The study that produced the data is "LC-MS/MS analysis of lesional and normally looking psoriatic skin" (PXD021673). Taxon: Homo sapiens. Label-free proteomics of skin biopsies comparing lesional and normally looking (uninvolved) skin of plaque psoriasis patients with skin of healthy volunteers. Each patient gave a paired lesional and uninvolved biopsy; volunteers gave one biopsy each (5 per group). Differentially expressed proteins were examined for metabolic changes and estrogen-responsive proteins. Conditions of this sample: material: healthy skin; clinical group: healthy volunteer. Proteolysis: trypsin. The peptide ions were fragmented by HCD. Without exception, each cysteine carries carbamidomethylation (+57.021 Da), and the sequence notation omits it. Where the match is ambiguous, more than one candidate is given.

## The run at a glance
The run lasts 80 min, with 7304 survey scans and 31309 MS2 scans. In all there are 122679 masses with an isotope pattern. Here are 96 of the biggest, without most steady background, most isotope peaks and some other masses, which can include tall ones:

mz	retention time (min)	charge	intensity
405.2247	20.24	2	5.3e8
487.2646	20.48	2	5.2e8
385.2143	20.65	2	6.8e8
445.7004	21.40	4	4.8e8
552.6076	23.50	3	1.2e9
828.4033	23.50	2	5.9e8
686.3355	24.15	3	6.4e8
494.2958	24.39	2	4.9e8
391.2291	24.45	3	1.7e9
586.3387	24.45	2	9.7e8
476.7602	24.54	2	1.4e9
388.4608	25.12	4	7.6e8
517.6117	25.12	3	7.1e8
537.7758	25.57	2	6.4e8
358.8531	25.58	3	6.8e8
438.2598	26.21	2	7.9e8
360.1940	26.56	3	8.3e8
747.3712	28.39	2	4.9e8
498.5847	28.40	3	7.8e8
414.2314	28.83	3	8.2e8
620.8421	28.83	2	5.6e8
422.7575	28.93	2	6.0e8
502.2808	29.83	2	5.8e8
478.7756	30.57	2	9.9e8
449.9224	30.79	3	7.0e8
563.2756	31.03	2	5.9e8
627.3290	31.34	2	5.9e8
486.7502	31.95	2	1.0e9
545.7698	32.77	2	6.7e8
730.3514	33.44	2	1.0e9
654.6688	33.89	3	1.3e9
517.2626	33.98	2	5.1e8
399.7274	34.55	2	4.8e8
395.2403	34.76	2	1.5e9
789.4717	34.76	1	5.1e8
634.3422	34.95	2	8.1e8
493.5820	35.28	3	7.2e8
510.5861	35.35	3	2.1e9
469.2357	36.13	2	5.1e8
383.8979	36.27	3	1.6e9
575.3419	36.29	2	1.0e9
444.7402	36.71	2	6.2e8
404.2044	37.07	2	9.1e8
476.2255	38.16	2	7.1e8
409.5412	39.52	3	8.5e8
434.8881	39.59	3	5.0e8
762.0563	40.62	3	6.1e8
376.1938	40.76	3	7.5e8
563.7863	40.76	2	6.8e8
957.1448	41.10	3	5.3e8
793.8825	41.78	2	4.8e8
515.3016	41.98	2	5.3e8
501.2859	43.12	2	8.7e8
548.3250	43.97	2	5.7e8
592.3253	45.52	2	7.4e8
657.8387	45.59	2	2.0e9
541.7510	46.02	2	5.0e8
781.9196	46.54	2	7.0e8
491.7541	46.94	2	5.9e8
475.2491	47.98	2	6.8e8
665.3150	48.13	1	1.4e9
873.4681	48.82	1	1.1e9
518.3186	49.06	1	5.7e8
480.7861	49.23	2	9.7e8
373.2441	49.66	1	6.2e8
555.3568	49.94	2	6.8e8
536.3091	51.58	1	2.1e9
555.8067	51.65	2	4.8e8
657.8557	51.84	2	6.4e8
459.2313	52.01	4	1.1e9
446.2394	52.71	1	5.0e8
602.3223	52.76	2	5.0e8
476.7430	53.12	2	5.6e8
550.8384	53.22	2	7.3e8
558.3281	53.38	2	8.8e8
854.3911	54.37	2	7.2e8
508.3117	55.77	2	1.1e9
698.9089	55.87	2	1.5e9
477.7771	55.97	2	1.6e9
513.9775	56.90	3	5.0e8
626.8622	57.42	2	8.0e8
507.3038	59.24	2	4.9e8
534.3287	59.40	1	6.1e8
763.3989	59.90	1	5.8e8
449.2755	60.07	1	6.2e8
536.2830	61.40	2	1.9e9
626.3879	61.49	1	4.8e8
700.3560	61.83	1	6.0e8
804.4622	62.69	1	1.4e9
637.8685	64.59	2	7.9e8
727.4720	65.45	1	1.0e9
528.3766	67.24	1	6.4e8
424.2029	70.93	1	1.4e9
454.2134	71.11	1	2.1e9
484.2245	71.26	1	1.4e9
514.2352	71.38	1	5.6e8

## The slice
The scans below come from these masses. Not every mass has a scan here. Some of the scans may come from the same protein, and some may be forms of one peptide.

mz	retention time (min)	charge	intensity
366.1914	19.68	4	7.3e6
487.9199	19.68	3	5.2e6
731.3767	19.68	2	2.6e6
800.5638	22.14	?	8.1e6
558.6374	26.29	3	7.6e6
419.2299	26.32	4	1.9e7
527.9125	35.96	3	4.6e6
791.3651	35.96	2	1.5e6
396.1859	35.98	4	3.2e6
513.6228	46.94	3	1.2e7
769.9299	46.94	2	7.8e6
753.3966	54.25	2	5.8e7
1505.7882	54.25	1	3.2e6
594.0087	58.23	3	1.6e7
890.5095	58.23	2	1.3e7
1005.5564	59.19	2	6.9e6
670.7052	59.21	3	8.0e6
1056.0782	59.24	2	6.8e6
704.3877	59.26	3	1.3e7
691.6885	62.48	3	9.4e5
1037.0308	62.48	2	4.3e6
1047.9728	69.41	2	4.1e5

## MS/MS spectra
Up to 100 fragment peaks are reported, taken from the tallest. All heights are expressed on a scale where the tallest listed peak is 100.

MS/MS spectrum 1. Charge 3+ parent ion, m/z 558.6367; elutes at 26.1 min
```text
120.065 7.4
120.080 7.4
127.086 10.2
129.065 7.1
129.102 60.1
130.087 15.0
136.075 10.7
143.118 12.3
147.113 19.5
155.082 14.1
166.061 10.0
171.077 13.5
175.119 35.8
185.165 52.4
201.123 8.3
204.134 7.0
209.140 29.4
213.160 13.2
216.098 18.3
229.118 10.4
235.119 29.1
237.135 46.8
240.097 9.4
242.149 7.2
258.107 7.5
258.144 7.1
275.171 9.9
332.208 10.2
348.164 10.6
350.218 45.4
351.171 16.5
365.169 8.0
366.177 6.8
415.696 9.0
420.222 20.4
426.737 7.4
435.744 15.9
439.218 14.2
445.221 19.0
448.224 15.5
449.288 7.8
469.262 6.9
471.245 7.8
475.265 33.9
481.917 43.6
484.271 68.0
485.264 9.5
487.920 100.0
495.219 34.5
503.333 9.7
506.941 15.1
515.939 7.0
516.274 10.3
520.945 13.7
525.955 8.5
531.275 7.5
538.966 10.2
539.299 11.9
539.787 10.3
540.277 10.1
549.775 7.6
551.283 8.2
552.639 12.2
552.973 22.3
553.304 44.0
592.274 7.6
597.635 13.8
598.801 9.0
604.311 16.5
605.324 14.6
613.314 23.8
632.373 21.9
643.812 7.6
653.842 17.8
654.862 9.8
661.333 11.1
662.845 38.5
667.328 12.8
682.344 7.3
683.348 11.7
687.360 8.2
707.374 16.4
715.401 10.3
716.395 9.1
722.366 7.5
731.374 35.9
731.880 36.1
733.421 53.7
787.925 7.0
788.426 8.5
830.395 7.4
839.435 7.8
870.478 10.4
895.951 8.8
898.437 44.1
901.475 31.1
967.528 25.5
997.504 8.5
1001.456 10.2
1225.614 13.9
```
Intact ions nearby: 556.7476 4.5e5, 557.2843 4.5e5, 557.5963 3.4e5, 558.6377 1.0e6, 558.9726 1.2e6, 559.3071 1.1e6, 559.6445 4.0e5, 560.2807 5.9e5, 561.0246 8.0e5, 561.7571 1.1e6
Match: LVHVEEPHTETVRK (0.99)
From: Alpha-2-macroglobulin (A2M, P01023)
Peak identities:
m/z 129.102: y1-H2O
m/z 130.087: y1-NH3
m/z 147.113: y1
m/z 185.165: a2
m/z 213.160: b2
m/z 332.208: b3-H2O
m/z 348.164: internal-HVE-H2O
m/z 350.218: b3
m/z 366.177: internal-HVE
m/z 426.737: y7-H2O++
m/z 435.744: y7++
m/z 449.288: b4
m/z 471.245: b8++
m/z 475.265: y8-H2O++
m/z 484.271: y8++
m/z 487.920: y12+++
m/z 495.219: internal-HVEE
m/z 503.333: y4
m/z 520.945: y13+++
m/z 539.787: y9-H2O++
m/z 540.277: y9-NH3++
m/z 552.639: precursor-H2O+++
m/z 552.973: precursor-H2O+++ iso1
m/z 553.304: precursor-H2O+++ iso2
m/z 604.311: y10-H2O++
m/z 613.314: y10++
m/z 632.373: y5
m/z 653.842: y11-H2O++
m/z 662.845: y11++
m/z 707.374: b6
m/z 716.395: y6-NH3
m/z 722.366: y12-H2O++
m/z 731.374: y12++
m/z 731.880: y12++ iso1
m/z 733.421: y6
m/z 870.478: y7
m/z 967.528: y8
m/z 1225.614: y10

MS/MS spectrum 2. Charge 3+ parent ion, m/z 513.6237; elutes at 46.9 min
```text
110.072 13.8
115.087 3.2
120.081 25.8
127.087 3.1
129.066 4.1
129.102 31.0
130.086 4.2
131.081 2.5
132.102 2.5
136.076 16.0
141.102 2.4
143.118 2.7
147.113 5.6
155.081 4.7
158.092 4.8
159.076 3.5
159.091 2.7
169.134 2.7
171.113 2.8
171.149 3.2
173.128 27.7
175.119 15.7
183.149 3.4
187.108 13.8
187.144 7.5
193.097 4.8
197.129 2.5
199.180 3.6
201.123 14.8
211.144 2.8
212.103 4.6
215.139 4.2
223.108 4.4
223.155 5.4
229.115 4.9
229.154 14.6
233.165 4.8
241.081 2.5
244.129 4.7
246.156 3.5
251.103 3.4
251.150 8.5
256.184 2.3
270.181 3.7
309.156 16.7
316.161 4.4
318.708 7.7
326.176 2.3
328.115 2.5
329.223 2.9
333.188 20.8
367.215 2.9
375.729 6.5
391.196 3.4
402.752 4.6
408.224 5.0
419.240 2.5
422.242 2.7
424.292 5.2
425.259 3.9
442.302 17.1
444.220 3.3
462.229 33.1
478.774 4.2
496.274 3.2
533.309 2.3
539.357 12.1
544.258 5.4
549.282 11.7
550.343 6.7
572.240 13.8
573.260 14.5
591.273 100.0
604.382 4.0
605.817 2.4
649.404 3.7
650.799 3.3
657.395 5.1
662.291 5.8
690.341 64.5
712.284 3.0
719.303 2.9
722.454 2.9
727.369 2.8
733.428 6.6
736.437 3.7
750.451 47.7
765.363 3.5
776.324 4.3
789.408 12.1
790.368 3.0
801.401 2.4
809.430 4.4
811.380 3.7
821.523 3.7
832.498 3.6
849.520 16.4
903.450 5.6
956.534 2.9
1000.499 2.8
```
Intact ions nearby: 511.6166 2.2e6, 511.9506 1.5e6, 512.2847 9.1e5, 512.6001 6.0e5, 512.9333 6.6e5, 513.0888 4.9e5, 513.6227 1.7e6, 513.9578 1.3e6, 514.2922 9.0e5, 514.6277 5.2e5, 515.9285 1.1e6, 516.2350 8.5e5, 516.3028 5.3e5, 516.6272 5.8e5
Match: SLKLPPNVVEESAR (0.99)
From: Alpha-2-macroglobulin (A2M, P01023)
Peak identities:
m/z 131.081: internal-SA-CO
m/z 158.092: y1-NH3
m/z 159.076: internal-SA
m/z 173.128: a2
m/z 175.119: y1
m/z 183.149: internal-LP-CO
m/z 201.123: b2
m/z 211.144: internal-LP
m/z 212.103: internal-PN
m/z 223.108: y4-NH3++
m/z 246.156: y2
m/z 270.181: b5++
m/z 309.156: internal-PPN
m/z 316.161: y3-NH3
m/z 318.708: b6++
m/z 333.188: y3
m/z 367.215: b7-NH3++
m/z 375.729: b7++
m/z 408.224: internal-PPNV
m/z 422.242: internal-LPPN
m/z 424.292: b4-H2O
m/z 425.259: b8++
m/z 442.302: b4
m/z 444.220: y4-H2O
m/z 462.229: y4
m/z 539.357: b5
m/z 549.282: y10++
m/z 573.260: y5-H2O
m/z 591.273: y5
m/z 690.341: y6
m/z 722.454: a7
m/z 733.428: b7-NH3
m/z 750.451: b7
m/z 789.408: y7
m/z 821.523: a8
m/z 832.498: b8-NH3
m/z 849.520: b8
m/z 903.450: y8
m/z 1000.499: y9

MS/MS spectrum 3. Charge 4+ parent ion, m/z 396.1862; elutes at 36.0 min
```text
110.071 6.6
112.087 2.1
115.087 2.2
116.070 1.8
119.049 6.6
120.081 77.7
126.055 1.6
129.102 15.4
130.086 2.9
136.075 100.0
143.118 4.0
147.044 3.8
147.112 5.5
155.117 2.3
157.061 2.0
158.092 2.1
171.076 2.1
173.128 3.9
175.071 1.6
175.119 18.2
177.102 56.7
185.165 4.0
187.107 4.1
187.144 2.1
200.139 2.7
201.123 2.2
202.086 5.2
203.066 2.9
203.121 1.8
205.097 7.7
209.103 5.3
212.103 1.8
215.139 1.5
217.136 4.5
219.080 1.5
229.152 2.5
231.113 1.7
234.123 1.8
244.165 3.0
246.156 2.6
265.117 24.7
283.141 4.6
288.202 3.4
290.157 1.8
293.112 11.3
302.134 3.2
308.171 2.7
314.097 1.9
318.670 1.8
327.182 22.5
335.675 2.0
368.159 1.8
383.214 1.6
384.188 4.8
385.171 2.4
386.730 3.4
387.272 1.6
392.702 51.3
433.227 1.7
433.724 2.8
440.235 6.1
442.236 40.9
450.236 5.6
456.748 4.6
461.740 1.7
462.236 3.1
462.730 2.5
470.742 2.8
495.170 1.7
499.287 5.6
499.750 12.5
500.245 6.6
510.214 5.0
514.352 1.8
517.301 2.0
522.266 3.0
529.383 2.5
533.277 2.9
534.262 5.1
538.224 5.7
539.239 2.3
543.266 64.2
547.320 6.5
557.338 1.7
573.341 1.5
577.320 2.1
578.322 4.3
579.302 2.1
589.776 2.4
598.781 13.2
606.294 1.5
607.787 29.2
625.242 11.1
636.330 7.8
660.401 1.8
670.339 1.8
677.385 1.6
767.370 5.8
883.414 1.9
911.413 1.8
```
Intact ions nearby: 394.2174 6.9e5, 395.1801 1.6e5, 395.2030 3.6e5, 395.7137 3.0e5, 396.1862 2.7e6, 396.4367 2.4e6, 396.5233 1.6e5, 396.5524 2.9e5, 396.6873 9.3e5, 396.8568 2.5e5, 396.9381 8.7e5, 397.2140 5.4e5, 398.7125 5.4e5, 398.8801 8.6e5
Match: GFYESDVMGRGHAR (0.99)
From: Alpha-2-macroglobulin (A2M, P01023)
Peak identities:
m/z 110.071: immonium H
m/z 112.087: immonium R-NH3
m/z 120.081: immonium F
m/z 136.075: immonium Y
m/z 158.092: y1-NH3
m/z 175.071: internal-SD-CO
m/z 175.119: y1
m/z 177.102: a2
m/z 203.066: internal-SD
m/z 203.121: internal-VM-CO
m/z 205.097: b2
m/z 209.103: internal-HA
m/z 231.113: internal-VM
m/z 246.156: y2
m/z 265.117: internal-YE-CO
m/z 290.157: y5-NH3++
m/z 293.112: internal-YE
m/z 302.134: internal-SDV
m/z 318.670: y6-NH3++
m/z 327.182: y6++
m/z 368.159: b3
m/z 383.214: y3
m/z 384.188: y7-NH3++
m/z 392.702: y7++
m/z 433.724: y8-NH3++
m/z 440.235: y4
m/z 442.236: y8++
m/z 495.170: internal-YESD
m/z 499.750: y9++
m/z 534.262: y10-H2O++
m/z 543.266: y10++
m/z 598.781: y11-H2O++
m/z 607.787: y11++
m/z 636.330: y6-NH3
m/z 767.370: y7-NH3

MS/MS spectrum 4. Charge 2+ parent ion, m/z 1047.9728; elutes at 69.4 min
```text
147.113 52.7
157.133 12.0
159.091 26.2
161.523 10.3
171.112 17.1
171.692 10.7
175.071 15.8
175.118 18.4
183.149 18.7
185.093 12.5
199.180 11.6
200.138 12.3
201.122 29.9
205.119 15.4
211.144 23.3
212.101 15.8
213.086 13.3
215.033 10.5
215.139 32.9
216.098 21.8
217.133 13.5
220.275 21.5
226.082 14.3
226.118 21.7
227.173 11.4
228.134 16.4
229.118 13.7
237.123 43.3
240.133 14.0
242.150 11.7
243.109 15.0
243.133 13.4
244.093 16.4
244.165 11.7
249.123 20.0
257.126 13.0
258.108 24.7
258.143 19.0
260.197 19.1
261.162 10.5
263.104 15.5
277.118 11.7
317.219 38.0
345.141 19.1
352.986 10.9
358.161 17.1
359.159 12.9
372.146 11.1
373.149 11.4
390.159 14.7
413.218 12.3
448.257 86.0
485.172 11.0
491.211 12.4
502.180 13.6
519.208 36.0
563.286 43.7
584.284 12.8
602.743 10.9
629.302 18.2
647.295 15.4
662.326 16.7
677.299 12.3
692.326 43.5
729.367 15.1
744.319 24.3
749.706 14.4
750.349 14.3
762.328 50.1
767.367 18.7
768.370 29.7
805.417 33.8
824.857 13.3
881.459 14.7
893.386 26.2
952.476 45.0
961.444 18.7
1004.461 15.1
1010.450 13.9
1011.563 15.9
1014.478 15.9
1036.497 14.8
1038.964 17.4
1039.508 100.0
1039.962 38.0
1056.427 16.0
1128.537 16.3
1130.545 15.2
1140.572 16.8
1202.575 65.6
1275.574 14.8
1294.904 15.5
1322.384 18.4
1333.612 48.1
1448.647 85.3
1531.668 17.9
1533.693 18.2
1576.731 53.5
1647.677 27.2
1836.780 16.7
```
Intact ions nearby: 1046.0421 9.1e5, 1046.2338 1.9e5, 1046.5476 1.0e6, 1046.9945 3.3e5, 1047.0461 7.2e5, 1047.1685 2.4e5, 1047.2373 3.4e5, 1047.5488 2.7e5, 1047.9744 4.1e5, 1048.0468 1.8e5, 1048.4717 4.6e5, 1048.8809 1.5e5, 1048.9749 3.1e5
Match: SSTNEKDMYSFLEDMGLK (0.99)
From: Alpha-2-macroglobulin (A2M, P01023)
Peak identities:
m/z 147.113: y1
m/z 171.112: internal-GL
m/z 175.071: b2
m/z 215.139: internal-LE-CO
m/z 216.098: internal-TN
m/z 226.082: internal-NE-H2O
m/z 240.133: internal-EK-H2O
m/z 243.133: internal-LE
m/z 244.093: internal-NE
m/z 258.108: b3-H2O
m/z 258.143: internal-EK
m/z 260.197: y2
m/z 261.162: internal-FL
m/z 317.219: y3
m/z 345.141: internal-TNE
m/z 358.161: internal-LED
m/z 372.146: b4-H2O
m/z 390.159: b4
m/z 448.257: y4
m/z 491.211: a5
m/z 502.180: b5-NH3
m/z 519.208: b5
m/z 563.286: y5
m/z 647.295: b6
m/z 692.326: y6
m/z 744.319: b7-H2O
m/z 762.328: b7
m/z 805.417: y7
m/z 952.476: y8
m/z 1004.461: y17++
m/z 1038.964: precursor-H2O++
m/z 1039.508: y9
m/z 1056.427: b9
m/z 1202.575: y10
m/z 1333.612: y11
m/z 1448.647: y12
m/z 1576.731: y13
m/z 1647.677: b14

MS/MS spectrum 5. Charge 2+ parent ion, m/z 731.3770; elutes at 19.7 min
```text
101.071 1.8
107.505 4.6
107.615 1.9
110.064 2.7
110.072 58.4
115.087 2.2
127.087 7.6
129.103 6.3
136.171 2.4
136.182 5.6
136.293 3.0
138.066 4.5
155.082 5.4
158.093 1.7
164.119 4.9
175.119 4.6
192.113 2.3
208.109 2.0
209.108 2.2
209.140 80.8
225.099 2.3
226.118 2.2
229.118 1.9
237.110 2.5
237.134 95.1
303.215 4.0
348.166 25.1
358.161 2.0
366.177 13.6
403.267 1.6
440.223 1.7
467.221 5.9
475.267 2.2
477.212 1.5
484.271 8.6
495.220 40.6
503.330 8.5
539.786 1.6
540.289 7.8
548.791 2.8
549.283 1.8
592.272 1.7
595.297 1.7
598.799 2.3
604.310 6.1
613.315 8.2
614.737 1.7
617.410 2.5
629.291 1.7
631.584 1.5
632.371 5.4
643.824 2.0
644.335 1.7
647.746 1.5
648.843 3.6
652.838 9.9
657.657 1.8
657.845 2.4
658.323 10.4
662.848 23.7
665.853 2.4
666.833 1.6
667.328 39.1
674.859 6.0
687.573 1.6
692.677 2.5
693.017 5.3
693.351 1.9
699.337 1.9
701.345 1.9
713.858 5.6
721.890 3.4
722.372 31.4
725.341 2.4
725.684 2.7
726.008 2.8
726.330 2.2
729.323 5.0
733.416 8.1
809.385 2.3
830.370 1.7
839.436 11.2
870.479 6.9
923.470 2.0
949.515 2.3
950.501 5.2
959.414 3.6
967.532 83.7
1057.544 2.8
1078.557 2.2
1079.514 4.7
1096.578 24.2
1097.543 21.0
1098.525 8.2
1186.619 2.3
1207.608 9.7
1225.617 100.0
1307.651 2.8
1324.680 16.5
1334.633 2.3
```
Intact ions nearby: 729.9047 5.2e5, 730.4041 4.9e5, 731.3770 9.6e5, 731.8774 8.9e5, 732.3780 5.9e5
Compared with scan 1, the neutral mass is about 212.15 Da lighter. Shared peaks include that scan's y5, y6, y7, y8, y8++, y10, y10++ and y11++. Moved by the same mass: that scan's b4 to 237.134 (b2 here), b6 to 495.220 (b4 here).
Match: HVEEPHTETVRK (0.99)
From: Alpha-2-macroglobulin (A2M, P01023)
Peak identities:
m/z 110.072: immonium H
m/z 129.103: y1-H2O
m/z 209.140: a2
m/z 229.118: internal-VE
m/z 237.134: b2
m/z 303.215: y2
m/z 348.166: b3-H2O
m/z 358.161: internal-VEE
m/z 366.177: b3
m/z 467.221: a4
m/z 475.267: y8-H2O++
m/z 477.212: b4-H2O
m/z 484.271: y8++
m/z 495.220: b4
m/z 503.330: y4
m/z 539.786: y9-H2O++
m/z 548.791: y9++
m/z 592.272: b5
m/z 604.310: y10-H2O++
m/z 613.315: y10++
m/z 632.371: y5
m/z 658.323: b11++
m/z 662.848: y11++
m/z 722.372: precursor-H2O++
m/z 729.323: b6
m/z 733.416: y6
m/z 830.370: b7
m/z 870.479: y7
m/z 949.515: y8-H2O
m/z 950.501: y8-NH3
m/z 959.414: b8
m/z 967.532: y8
m/z 1078.557: y9-H2O
m/z 1096.578: y9
m/z 1207.608: y10-H2O
m/z 1225.617: y10
m/z 1307.651: y11-NH3
m/z 1324.680: y11

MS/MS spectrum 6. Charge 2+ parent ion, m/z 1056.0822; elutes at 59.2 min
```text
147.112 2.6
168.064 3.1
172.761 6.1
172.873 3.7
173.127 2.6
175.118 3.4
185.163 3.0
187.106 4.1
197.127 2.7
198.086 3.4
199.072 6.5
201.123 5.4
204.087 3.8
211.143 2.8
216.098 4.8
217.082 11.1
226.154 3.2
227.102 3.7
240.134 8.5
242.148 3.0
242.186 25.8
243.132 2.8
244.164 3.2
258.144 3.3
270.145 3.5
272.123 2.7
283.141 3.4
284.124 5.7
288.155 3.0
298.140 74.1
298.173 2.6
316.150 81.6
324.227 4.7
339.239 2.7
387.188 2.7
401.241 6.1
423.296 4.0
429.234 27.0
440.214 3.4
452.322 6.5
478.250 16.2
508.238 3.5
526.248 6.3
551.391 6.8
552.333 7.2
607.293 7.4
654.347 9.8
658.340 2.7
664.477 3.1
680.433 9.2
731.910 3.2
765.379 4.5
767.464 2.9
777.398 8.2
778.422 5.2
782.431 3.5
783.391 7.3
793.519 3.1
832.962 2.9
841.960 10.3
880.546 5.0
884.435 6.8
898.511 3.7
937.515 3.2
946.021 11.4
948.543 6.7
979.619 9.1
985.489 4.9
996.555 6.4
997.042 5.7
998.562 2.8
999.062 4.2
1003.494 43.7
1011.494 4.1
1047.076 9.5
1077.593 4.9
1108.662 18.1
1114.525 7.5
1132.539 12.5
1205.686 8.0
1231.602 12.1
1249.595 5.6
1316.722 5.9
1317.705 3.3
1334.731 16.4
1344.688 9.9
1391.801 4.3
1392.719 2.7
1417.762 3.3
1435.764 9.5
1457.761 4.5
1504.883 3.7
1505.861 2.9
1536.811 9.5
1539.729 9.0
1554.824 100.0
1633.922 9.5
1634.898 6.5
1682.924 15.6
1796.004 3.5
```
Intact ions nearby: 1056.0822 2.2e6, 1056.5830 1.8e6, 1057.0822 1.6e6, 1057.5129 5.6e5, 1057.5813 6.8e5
Match: DTVIKPLLVEPEGLEKETT (0.99)
From: Alpha-2-macroglobulin (A2M, P01023)
Peak identities:
m/z 173.127: internal-TV-CO
m/z 199.072: b2-H2O
m/z 201.123: internal-TV
m/z 211.143: internal-PL
m/z 217.082: b2
m/z 226.154: internal-KP
m/z 227.102: internal-EP
m/z 240.134: internal-EK-H2O
m/z 242.186: internal-IK
m/z 243.132: internal-LE
m/z 258.144: internal-EK
m/z 284.124: internal-PEG
m/z 288.155: a3
m/z 298.140: b3-H2O
m/z 316.150: b3
m/z 324.227: internal-PLL
m/z 339.239: internal-IKP
m/z 387.188: internal-EKE
m/z 401.241: a4
m/z 423.296: internal-PLLV
m/z 429.234: b4
m/z 452.322: internal-IKPL
m/z 478.250: y4
m/z 526.248: internal-PEGLE
m/z 607.293: y5
m/z 654.347: internal-PEGLEK
m/z 767.464: b7
m/z 777.398: y7
m/z 832.962: y15-H2O++
m/z 841.960: y15++
m/z 880.546: b8
m/z 898.511: y16++
m/z 937.515: b17-NH3++
m/z 946.021: b17++
m/z 979.619: b9
m/z 985.489: y9-H2O
m/z 996.555: b18++
m/z 998.562: y18++
m/z 999.062: y18++ iso1
m/z 1003.494: y9
m/z 1047.076: precursor-H2O++
m/z 1108.662: b10
m/z 1114.525: y10-H2O
m/z 1132.539: y10
m/z 1231.602: y11
m/z 1344.688: y12
m/z 1457.761: y13
m/z 1536.811: y14-H2O
m/z 1554.824: y14
m/z 1682.924: y15
m/z 1796.004: y16

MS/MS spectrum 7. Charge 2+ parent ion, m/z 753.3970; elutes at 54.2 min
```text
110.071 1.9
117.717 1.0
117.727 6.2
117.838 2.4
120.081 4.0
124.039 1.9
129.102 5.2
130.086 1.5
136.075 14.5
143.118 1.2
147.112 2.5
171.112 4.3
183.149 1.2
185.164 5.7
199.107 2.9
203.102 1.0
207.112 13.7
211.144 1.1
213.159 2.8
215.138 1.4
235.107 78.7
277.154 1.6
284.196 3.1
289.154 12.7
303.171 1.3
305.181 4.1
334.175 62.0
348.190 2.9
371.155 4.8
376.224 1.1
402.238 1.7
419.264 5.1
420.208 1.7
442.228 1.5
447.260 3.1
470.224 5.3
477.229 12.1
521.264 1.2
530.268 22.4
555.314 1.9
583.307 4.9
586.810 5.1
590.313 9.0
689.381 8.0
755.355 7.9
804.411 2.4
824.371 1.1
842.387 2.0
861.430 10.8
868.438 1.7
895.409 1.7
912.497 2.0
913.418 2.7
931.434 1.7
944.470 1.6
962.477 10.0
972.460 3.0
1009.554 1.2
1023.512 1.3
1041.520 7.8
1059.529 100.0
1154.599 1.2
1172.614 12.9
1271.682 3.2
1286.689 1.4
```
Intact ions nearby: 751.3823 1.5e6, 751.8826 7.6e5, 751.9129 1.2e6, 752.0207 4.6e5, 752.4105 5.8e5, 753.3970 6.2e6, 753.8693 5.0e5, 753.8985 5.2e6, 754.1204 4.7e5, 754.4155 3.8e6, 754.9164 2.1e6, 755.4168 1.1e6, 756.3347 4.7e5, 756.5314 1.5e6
Match: YAVLPTGDVIGDSAK (0.99)
From: Alpha-2-macroglobulin (A2M, P01023)
Peak identities:
m/z 129.102: y1-H2O
m/z 130.086: y1-NH3
m/z 136.075: immonium Y
m/z 143.118: internal-AV-CO
m/z 147.112: y1
m/z 171.112: internal-AV
m/z 183.149: internal-LP-CO
m/z 185.164: internal-VL-CO
m/z 199.107: internal-PT
m/z 207.112: a2
m/z 211.144: internal-LP
m/z 213.159: internal-VL
m/z 235.107: b2
m/z 284.196: internal-AVL
m/z 305.181: y3
m/z 334.175: b3
m/z 371.155: internal-PTGD
m/z 419.264: a4
m/z 420.208: y4
m/z 447.260: b4
m/z 470.224: internal-PTGDV
m/z 477.229: y5
m/z 521.264: y11-H2O++
m/z 530.268: y11++
m/z 583.307: internal-PTGDVI
m/z 586.810: y12++
m/z 590.313: y6
m/z 689.381: y7
m/z 804.411: y8
m/z 861.430: y9
m/z 944.470: y10-H2O
m/z 962.477: y10
m/z 1041.520: y11-H2O
m/z 1059.529: y11
m/z 1154.599: y12-H2O
m/z 1172.614: y12
m/z 1271.682: y13

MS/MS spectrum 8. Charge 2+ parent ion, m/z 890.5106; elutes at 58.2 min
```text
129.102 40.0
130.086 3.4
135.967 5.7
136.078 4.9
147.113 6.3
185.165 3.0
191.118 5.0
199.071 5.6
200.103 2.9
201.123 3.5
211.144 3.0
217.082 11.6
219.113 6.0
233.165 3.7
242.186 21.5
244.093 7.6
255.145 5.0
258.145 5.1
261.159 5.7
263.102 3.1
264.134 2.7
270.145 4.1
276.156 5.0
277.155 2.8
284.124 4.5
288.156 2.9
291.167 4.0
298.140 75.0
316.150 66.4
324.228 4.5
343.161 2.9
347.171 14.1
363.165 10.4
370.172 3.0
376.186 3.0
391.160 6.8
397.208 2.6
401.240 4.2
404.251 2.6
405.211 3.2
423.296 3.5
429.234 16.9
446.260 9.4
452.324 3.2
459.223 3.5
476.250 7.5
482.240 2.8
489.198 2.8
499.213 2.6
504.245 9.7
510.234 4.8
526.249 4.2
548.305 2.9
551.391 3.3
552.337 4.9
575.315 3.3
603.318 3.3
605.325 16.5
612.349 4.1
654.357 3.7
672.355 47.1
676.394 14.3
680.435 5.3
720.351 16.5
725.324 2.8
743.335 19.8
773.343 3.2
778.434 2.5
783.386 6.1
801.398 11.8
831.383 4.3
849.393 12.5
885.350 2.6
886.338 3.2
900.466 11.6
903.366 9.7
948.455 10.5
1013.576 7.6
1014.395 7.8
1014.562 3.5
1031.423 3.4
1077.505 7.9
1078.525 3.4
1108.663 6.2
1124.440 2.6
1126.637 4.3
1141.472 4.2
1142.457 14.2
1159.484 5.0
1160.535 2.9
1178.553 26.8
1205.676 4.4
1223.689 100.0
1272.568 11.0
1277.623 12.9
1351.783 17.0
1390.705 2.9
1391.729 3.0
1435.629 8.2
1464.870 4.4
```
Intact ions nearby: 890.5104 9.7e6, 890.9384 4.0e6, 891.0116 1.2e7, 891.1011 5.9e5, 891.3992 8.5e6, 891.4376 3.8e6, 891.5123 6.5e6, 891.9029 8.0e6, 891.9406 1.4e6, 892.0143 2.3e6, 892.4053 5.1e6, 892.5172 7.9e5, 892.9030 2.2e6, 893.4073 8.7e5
Compared with scan 6, the neutral mass is about 331.14 Da lighter. Shared peaks include that scan's b2, b3, b4 and b10. Moved by the same mass: scan 6's y4 to 147.113 (y1 here), y5 to 276.156 (y2 here), y7 to 446.260 (y4 here), y9 to 672.355 (y6 here), y10 to 801.398 (y7 here).
Match: DTVIKPLLVEPEGLEK (0.99)
From: Alpha-2-macroglobulin (A2M, P01023)
Peak identities:
m/z 129.102: y1-H2O
m/z 130.086: y1-NH3
m/z 147.113: y1
m/z 199.071: b2-H2O
m/z 201.123: internal-TV
m/z 211.144: internal-PL
m/z 217.082: b2
m/z 242.186: internal-IK
m/z 258.145: y2-H2O
m/z 276.156: y2
m/z 284.124: internal-PEG
m/z 288.156: a3
m/z 298.140: b3-H2O
m/z 316.150: b3
m/z 324.228: internal-PLL
m/z 397.208: internal-PEGL
m/z 401.240: a4
m/z 423.296: internal-PLLV
m/z 429.234: b4
m/z 446.260: y4
m/z 452.324: internal-IKPL
m/z 526.249: internal-PEGLE
m/z 552.337: internal-PLLVE
m/z 612.349: y11++
m/z 672.355: y6
m/z 676.394: y12++
m/z 783.386: y7-H2O
m/z 801.398: y7
m/z 900.466: y8
m/z 1108.663: b10
m/z 1126.637: y10
m/z 1205.676: y11-H2O
m/z 1223.689: y11
m/z 1351.783: y12
m/z 1464.870: y13

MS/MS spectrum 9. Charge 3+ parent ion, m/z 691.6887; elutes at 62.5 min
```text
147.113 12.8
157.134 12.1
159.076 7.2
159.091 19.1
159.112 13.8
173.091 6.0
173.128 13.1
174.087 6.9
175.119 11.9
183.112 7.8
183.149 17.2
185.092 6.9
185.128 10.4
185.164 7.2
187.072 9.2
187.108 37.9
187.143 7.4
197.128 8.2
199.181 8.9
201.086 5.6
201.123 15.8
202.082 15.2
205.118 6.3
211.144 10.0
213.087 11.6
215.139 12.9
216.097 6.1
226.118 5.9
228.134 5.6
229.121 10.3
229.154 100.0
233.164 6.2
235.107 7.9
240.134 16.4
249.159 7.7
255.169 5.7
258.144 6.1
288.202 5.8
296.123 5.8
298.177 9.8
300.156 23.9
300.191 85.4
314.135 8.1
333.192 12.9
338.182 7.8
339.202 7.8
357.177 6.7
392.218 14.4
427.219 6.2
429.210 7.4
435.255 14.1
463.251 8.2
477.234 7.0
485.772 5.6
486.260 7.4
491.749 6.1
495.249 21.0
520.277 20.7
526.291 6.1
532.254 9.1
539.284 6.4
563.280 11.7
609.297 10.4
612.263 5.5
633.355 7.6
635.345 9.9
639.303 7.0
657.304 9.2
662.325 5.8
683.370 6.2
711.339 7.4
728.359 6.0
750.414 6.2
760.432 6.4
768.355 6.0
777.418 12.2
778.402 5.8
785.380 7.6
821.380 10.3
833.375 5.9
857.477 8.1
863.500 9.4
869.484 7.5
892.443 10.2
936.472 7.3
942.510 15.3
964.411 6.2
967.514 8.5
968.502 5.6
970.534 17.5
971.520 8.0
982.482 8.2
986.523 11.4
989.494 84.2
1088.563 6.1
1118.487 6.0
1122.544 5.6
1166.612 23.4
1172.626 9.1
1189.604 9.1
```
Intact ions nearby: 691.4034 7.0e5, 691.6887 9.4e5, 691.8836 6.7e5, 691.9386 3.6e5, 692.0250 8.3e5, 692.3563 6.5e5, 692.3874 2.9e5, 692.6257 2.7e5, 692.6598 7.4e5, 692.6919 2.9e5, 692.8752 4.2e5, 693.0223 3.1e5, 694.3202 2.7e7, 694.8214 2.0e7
Match: NSAGVAEVGVTVPDTITEWK (0.99)
From: Alpha-2-macroglobulin (A2M, P01023)
Peak identities:
m/z 147.113: y1
m/z 159.091: immonium W
m/z 174.087: a2
m/z 202.082: b2
m/z 216.097: internal-SAG
m/z 228.134: internal-AGV
m/z 240.134: internal-GVT-H2O
m/z 258.144: internal-GVT
m/z 296.123: internal-PDT-H2O
m/z 298.177: internal-TVP
m/z 300.156: internal-VAE
m/z 300.191: internal-VTV
m/z 314.135: internal-PDT
m/z 333.192: y2
m/z 357.177: internal-GVAE
m/z 427.219: internal-PDTI
m/z 429.210: b5
m/z 495.249: y8++
m/z 563.280: y4
m/z 612.263: b7-NH3
m/z 711.339: b8-NH3
m/z 728.359: b8
m/z 768.355: b9-NH3
m/z 777.418: y6
m/z 778.402: y14-H2O++
m/z 785.380: b9
m/z 892.443: y7
m/z 989.494: y8
m/z 1088.563: y9
m/z 1189.604: y10

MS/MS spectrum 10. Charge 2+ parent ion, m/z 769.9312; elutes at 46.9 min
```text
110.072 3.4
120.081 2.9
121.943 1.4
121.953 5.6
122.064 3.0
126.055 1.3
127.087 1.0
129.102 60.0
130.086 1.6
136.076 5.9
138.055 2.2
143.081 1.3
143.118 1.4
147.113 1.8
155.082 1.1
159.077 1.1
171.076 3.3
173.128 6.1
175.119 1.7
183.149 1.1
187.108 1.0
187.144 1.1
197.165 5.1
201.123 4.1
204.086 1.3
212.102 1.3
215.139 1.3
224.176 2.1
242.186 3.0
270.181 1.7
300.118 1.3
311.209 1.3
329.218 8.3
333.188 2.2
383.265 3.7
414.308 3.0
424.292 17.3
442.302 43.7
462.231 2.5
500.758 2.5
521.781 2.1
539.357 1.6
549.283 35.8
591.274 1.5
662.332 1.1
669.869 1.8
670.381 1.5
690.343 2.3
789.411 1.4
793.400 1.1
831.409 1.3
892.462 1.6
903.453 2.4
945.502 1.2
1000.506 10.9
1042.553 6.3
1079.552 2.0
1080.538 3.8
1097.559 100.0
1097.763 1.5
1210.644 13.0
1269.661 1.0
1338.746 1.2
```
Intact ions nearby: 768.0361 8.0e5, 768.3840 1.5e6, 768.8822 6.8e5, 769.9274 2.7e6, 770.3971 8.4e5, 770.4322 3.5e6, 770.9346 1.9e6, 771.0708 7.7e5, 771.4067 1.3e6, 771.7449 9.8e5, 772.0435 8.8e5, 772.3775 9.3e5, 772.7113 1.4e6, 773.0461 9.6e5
The same neutral mass as scan 2, at another charge and at about the same time. Recurring here: that scan's y3, y4, y5, y6, y7, y8, y9 and y10++.
Match: SLKLPPNVVEESAR (0.99)
From: Alpha-2-macroglobulin (A2M, P01023)
Peak identities:
m/z 159.077: internal-SA
m/z 173.128: a2
m/z 175.119: y1
m/z 201.123: b2
m/z 212.102: internal-PN
m/z 242.186: internal-LK
m/z 311.209: b3-H2O
m/z 329.218: b3
m/z 333.188: y3
m/z 414.308: a4
m/z 424.292: b4-H2O
m/z 442.302: b4
m/z 462.231: y4
m/z 500.758: y9++
m/z 539.357: b5
m/z 549.283: y10++
m/z 591.274: y5
m/z 669.869: y12++
m/z 690.343: y6
m/z 789.411: y7
m/z 903.453: y8
m/z 1000.506: y9
m/z 1079.552: y10-H2O
m/z 1080.538: y10-NH3
m/z 1097.559: y10
m/z 1210.644: y11
m/z 1338.746: y12

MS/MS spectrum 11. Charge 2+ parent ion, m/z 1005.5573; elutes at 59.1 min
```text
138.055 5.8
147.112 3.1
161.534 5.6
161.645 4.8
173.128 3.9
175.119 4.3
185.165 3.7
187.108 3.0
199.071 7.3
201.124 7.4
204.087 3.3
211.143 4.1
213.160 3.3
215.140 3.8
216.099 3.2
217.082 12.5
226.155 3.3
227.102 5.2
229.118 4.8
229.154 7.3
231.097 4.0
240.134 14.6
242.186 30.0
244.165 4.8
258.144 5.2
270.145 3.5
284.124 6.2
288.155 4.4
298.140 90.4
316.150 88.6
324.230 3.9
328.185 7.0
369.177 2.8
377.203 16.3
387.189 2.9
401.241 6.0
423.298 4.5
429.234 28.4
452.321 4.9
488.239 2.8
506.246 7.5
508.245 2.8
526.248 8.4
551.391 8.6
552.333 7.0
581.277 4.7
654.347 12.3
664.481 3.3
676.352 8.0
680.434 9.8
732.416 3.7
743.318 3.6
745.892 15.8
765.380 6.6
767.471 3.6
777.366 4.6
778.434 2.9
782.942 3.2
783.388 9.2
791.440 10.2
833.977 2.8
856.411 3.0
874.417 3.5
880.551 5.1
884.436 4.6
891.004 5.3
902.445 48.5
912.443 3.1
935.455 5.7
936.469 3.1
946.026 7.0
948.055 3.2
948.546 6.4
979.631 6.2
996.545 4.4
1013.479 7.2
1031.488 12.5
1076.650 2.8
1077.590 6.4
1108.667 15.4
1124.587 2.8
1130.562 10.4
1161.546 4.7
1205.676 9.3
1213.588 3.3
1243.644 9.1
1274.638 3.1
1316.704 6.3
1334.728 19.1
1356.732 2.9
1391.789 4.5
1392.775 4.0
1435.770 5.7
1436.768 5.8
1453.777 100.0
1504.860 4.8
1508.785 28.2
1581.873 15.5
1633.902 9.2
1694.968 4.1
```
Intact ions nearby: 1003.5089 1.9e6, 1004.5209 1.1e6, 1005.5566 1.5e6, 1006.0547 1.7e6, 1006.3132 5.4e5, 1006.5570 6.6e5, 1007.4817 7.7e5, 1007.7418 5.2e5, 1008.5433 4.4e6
Compared with scan 6, the neutral mass is about 101.05 Da lighter. The peaks in common include scan 6's b2, b3, b4, b7, b8, b9, b10 and b17++. Shifted by that mass: scan 6's y4 to 377.203 (y3 here), y5 to 506.246 (y4 here), y7 to 676.352 (y6 here), y9 to 902.445 (y8 here), y10 to 1031.488 (y9 here).
Match: DTVIKPLLVEPEGLEKET (0.99)
From: Alpha-2-macroglobulin (A2M, P01023)
Peak identities:
m/z 173.128: internal-TV-CO
m/z 185.165: internal-VI-CO
m/z 199.071: b2-H2O
m/z 201.124: internal-TV
m/z 211.143: internal-PL
m/z 213.160: internal-VI
m/z 217.082: b2
m/z 226.155: internal-KP
m/z 227.102: internal-EP
m/z 229.118: internal-VE
m/z 231.097: y2-H2O
m/z 240.134: internal-EK-H2O
m/z 242.186: internal-IK
m/z 258.144: internal-EK
m/z 284.124: internal-PEG
m/z 288.155: a3
m/z 298.140: b3-H2O
m/z 316.150: b3
m/z 324.230: internal-PLL
m/z 369.177: internal-EKE-H2O
m/z 377.203: y3
m/z 387.189: internal-EKE
m/z 401.241: a4
m/z 423.298: internal-PLLV
m/z 429.234: b4
m/z 452.321: internal-IKPL
m/z 488.239: y4-H2O
m/z 506.246: y4
m/z 526.248: internal-PEGLE
m/z 654.347: internal-PEGLEK
m/z 676.352: y6
m/z 767.471: b7
m/z 782.942: y14-NH3++
m/z 791.440: y14++
m/z 880.551: b8
m/z 884.436: y8-H2O
m/z 902.445: y8
m/z 946.026: b17++
m/z 948.055: y17++
m/z 979.631: b9
m/z 996.545: precursor-H2O++
m/z 1013.479: y9-H2O
m/z 1031.488: y9
m/z 1108.667: b10
m/z 1130.562: y10
m/z 1243.644: y11
m/z 1356.732: y12
m/z 1391.789: b13
m/z 1435.770: y13-H2O
m/z 1436.768: y13-NH3
m/z 1453.777: y13
m/z 1504.860: b14
m/z 1581.873: y14
m/z 1633.902: b15
m/z 1694.968: y15

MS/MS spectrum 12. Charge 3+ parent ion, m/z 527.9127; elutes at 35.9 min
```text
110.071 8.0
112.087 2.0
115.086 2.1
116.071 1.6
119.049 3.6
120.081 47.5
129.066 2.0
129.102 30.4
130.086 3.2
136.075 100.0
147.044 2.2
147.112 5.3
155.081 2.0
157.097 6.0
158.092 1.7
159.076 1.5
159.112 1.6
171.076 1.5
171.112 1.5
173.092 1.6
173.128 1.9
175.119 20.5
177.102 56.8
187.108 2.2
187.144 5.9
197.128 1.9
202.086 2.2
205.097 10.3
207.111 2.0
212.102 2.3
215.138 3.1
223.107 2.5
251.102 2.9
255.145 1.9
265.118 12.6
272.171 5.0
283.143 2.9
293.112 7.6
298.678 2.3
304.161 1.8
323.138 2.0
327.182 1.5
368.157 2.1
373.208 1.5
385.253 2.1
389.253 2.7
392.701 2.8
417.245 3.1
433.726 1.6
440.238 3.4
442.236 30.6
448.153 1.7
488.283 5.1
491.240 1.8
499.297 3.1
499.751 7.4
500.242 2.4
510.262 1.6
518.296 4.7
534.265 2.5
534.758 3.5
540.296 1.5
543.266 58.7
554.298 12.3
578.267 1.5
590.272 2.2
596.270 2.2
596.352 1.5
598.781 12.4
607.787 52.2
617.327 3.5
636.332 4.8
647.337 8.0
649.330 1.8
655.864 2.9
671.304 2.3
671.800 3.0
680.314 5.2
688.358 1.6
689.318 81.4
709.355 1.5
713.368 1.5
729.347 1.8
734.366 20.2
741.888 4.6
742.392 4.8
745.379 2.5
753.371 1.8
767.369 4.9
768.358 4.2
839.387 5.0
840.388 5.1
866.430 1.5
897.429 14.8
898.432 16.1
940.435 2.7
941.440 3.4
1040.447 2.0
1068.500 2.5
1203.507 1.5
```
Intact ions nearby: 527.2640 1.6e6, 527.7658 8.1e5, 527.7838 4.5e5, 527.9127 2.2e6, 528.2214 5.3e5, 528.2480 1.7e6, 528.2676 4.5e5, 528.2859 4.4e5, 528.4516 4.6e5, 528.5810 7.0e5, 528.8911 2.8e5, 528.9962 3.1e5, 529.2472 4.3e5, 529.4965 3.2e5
Same neutral mass as scan 3, at another charge and at about the same time. The peaks in common include that scan's y1, y4, y6++, y7++, y8++, y9++, y10++ and y11++.
Match: GFYESDVMGRGHAR (0.99)
From: Alpha-2-macroglobulin (A2M, P01023)
Peak identities:
m/z 110.071: immonium H
m/z 112.087: immonium R-NH3
m/z 120.081: immonium F
m/z 136.075: immonium Y
m/z 158.092: y1-NH3
m/z 175.119: y1
m/z 177.102: a2
m/z 205.097: b2
m/z 265.118: internal-YE-CO
m/z 293.112: internal-YE
m/z 327.182: y6++
m/z 368.157: b3
m/z 392.701: y7++
m/z 433.726: y8-NH3++
m/z 440.238: y4
m/z 442.236: y8++
m/z 491.240: y9-NH3++
m/z 499.751: y9++
m/z 534.265: y10-H2O++
m/z 534.758: y10-NH3++
m/z 543.266: y10++
m/z 598.781: y11-H2O++
m/z 607.787: y11++
m/z 636.332: y6-NH3
m/z 680.314: y12-H2O++
m/z 689.318: y12++
m/z 767.369: y7-NH3
m/z 1068.500: y10-NH3

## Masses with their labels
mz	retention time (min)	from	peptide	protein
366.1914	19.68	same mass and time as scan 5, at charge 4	HVEEPHTETVRK	A2M
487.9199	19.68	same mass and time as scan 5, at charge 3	HVEEPHTETVRK	A2M
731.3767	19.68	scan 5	HVEEPHTETVRK	A2M
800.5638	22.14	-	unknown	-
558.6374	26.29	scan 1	LVHVEEPHTETVRK	A2M
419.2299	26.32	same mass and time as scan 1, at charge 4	LVHVEEPHTETVRK	A2M
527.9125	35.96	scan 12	GFYESDVMGRGHAR	A2M
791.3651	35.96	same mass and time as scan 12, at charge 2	GFYESDVMGRGHAR	A2M
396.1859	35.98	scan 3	GFYESDVMGRGHAR	A2M
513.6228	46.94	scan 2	SLKLPPNVVEESAR	A2M
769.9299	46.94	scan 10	SLKLPPNVVEESAR	A2M
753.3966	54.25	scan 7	YAVLPTGDVIGDSAK	A2M
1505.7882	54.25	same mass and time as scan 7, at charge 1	YAVLPTGDVIGDSAK	A2M
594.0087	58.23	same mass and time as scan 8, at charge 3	DTVIKPLLVEPEGLEK	A2M
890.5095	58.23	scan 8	DTVIKPLLVEPEGLEK	A2M
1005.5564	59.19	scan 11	DTVIKPLLVEPEGLEKET	A2M
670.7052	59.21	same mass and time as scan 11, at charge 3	DTVIKPLLVEPEGLEKET	A2M
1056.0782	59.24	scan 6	DTVIKPLLVEPEGLEKETT	A2M
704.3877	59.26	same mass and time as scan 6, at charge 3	DTVIKPLLVEPEGLEKETT	A2M
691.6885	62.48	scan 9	NSAGVAEVGVTVPDTITEWK	A2M
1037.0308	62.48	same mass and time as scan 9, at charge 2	NSAGVAEVGVTVPDTITEWK	A2M
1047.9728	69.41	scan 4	SSTNEKDMYSFLEDMGLK	A2M

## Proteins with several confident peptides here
- Scans 1, 2, 3, 4, 5, 6, 7, 8, 9, 10, 11 and 12: 10 peptides of Alpha-2-macroglobulin (A2M, P01023). These scans cover residues 543-557, 659-676, 706-733, 747-766, 897-915 and 932-945 of its 1474 residues.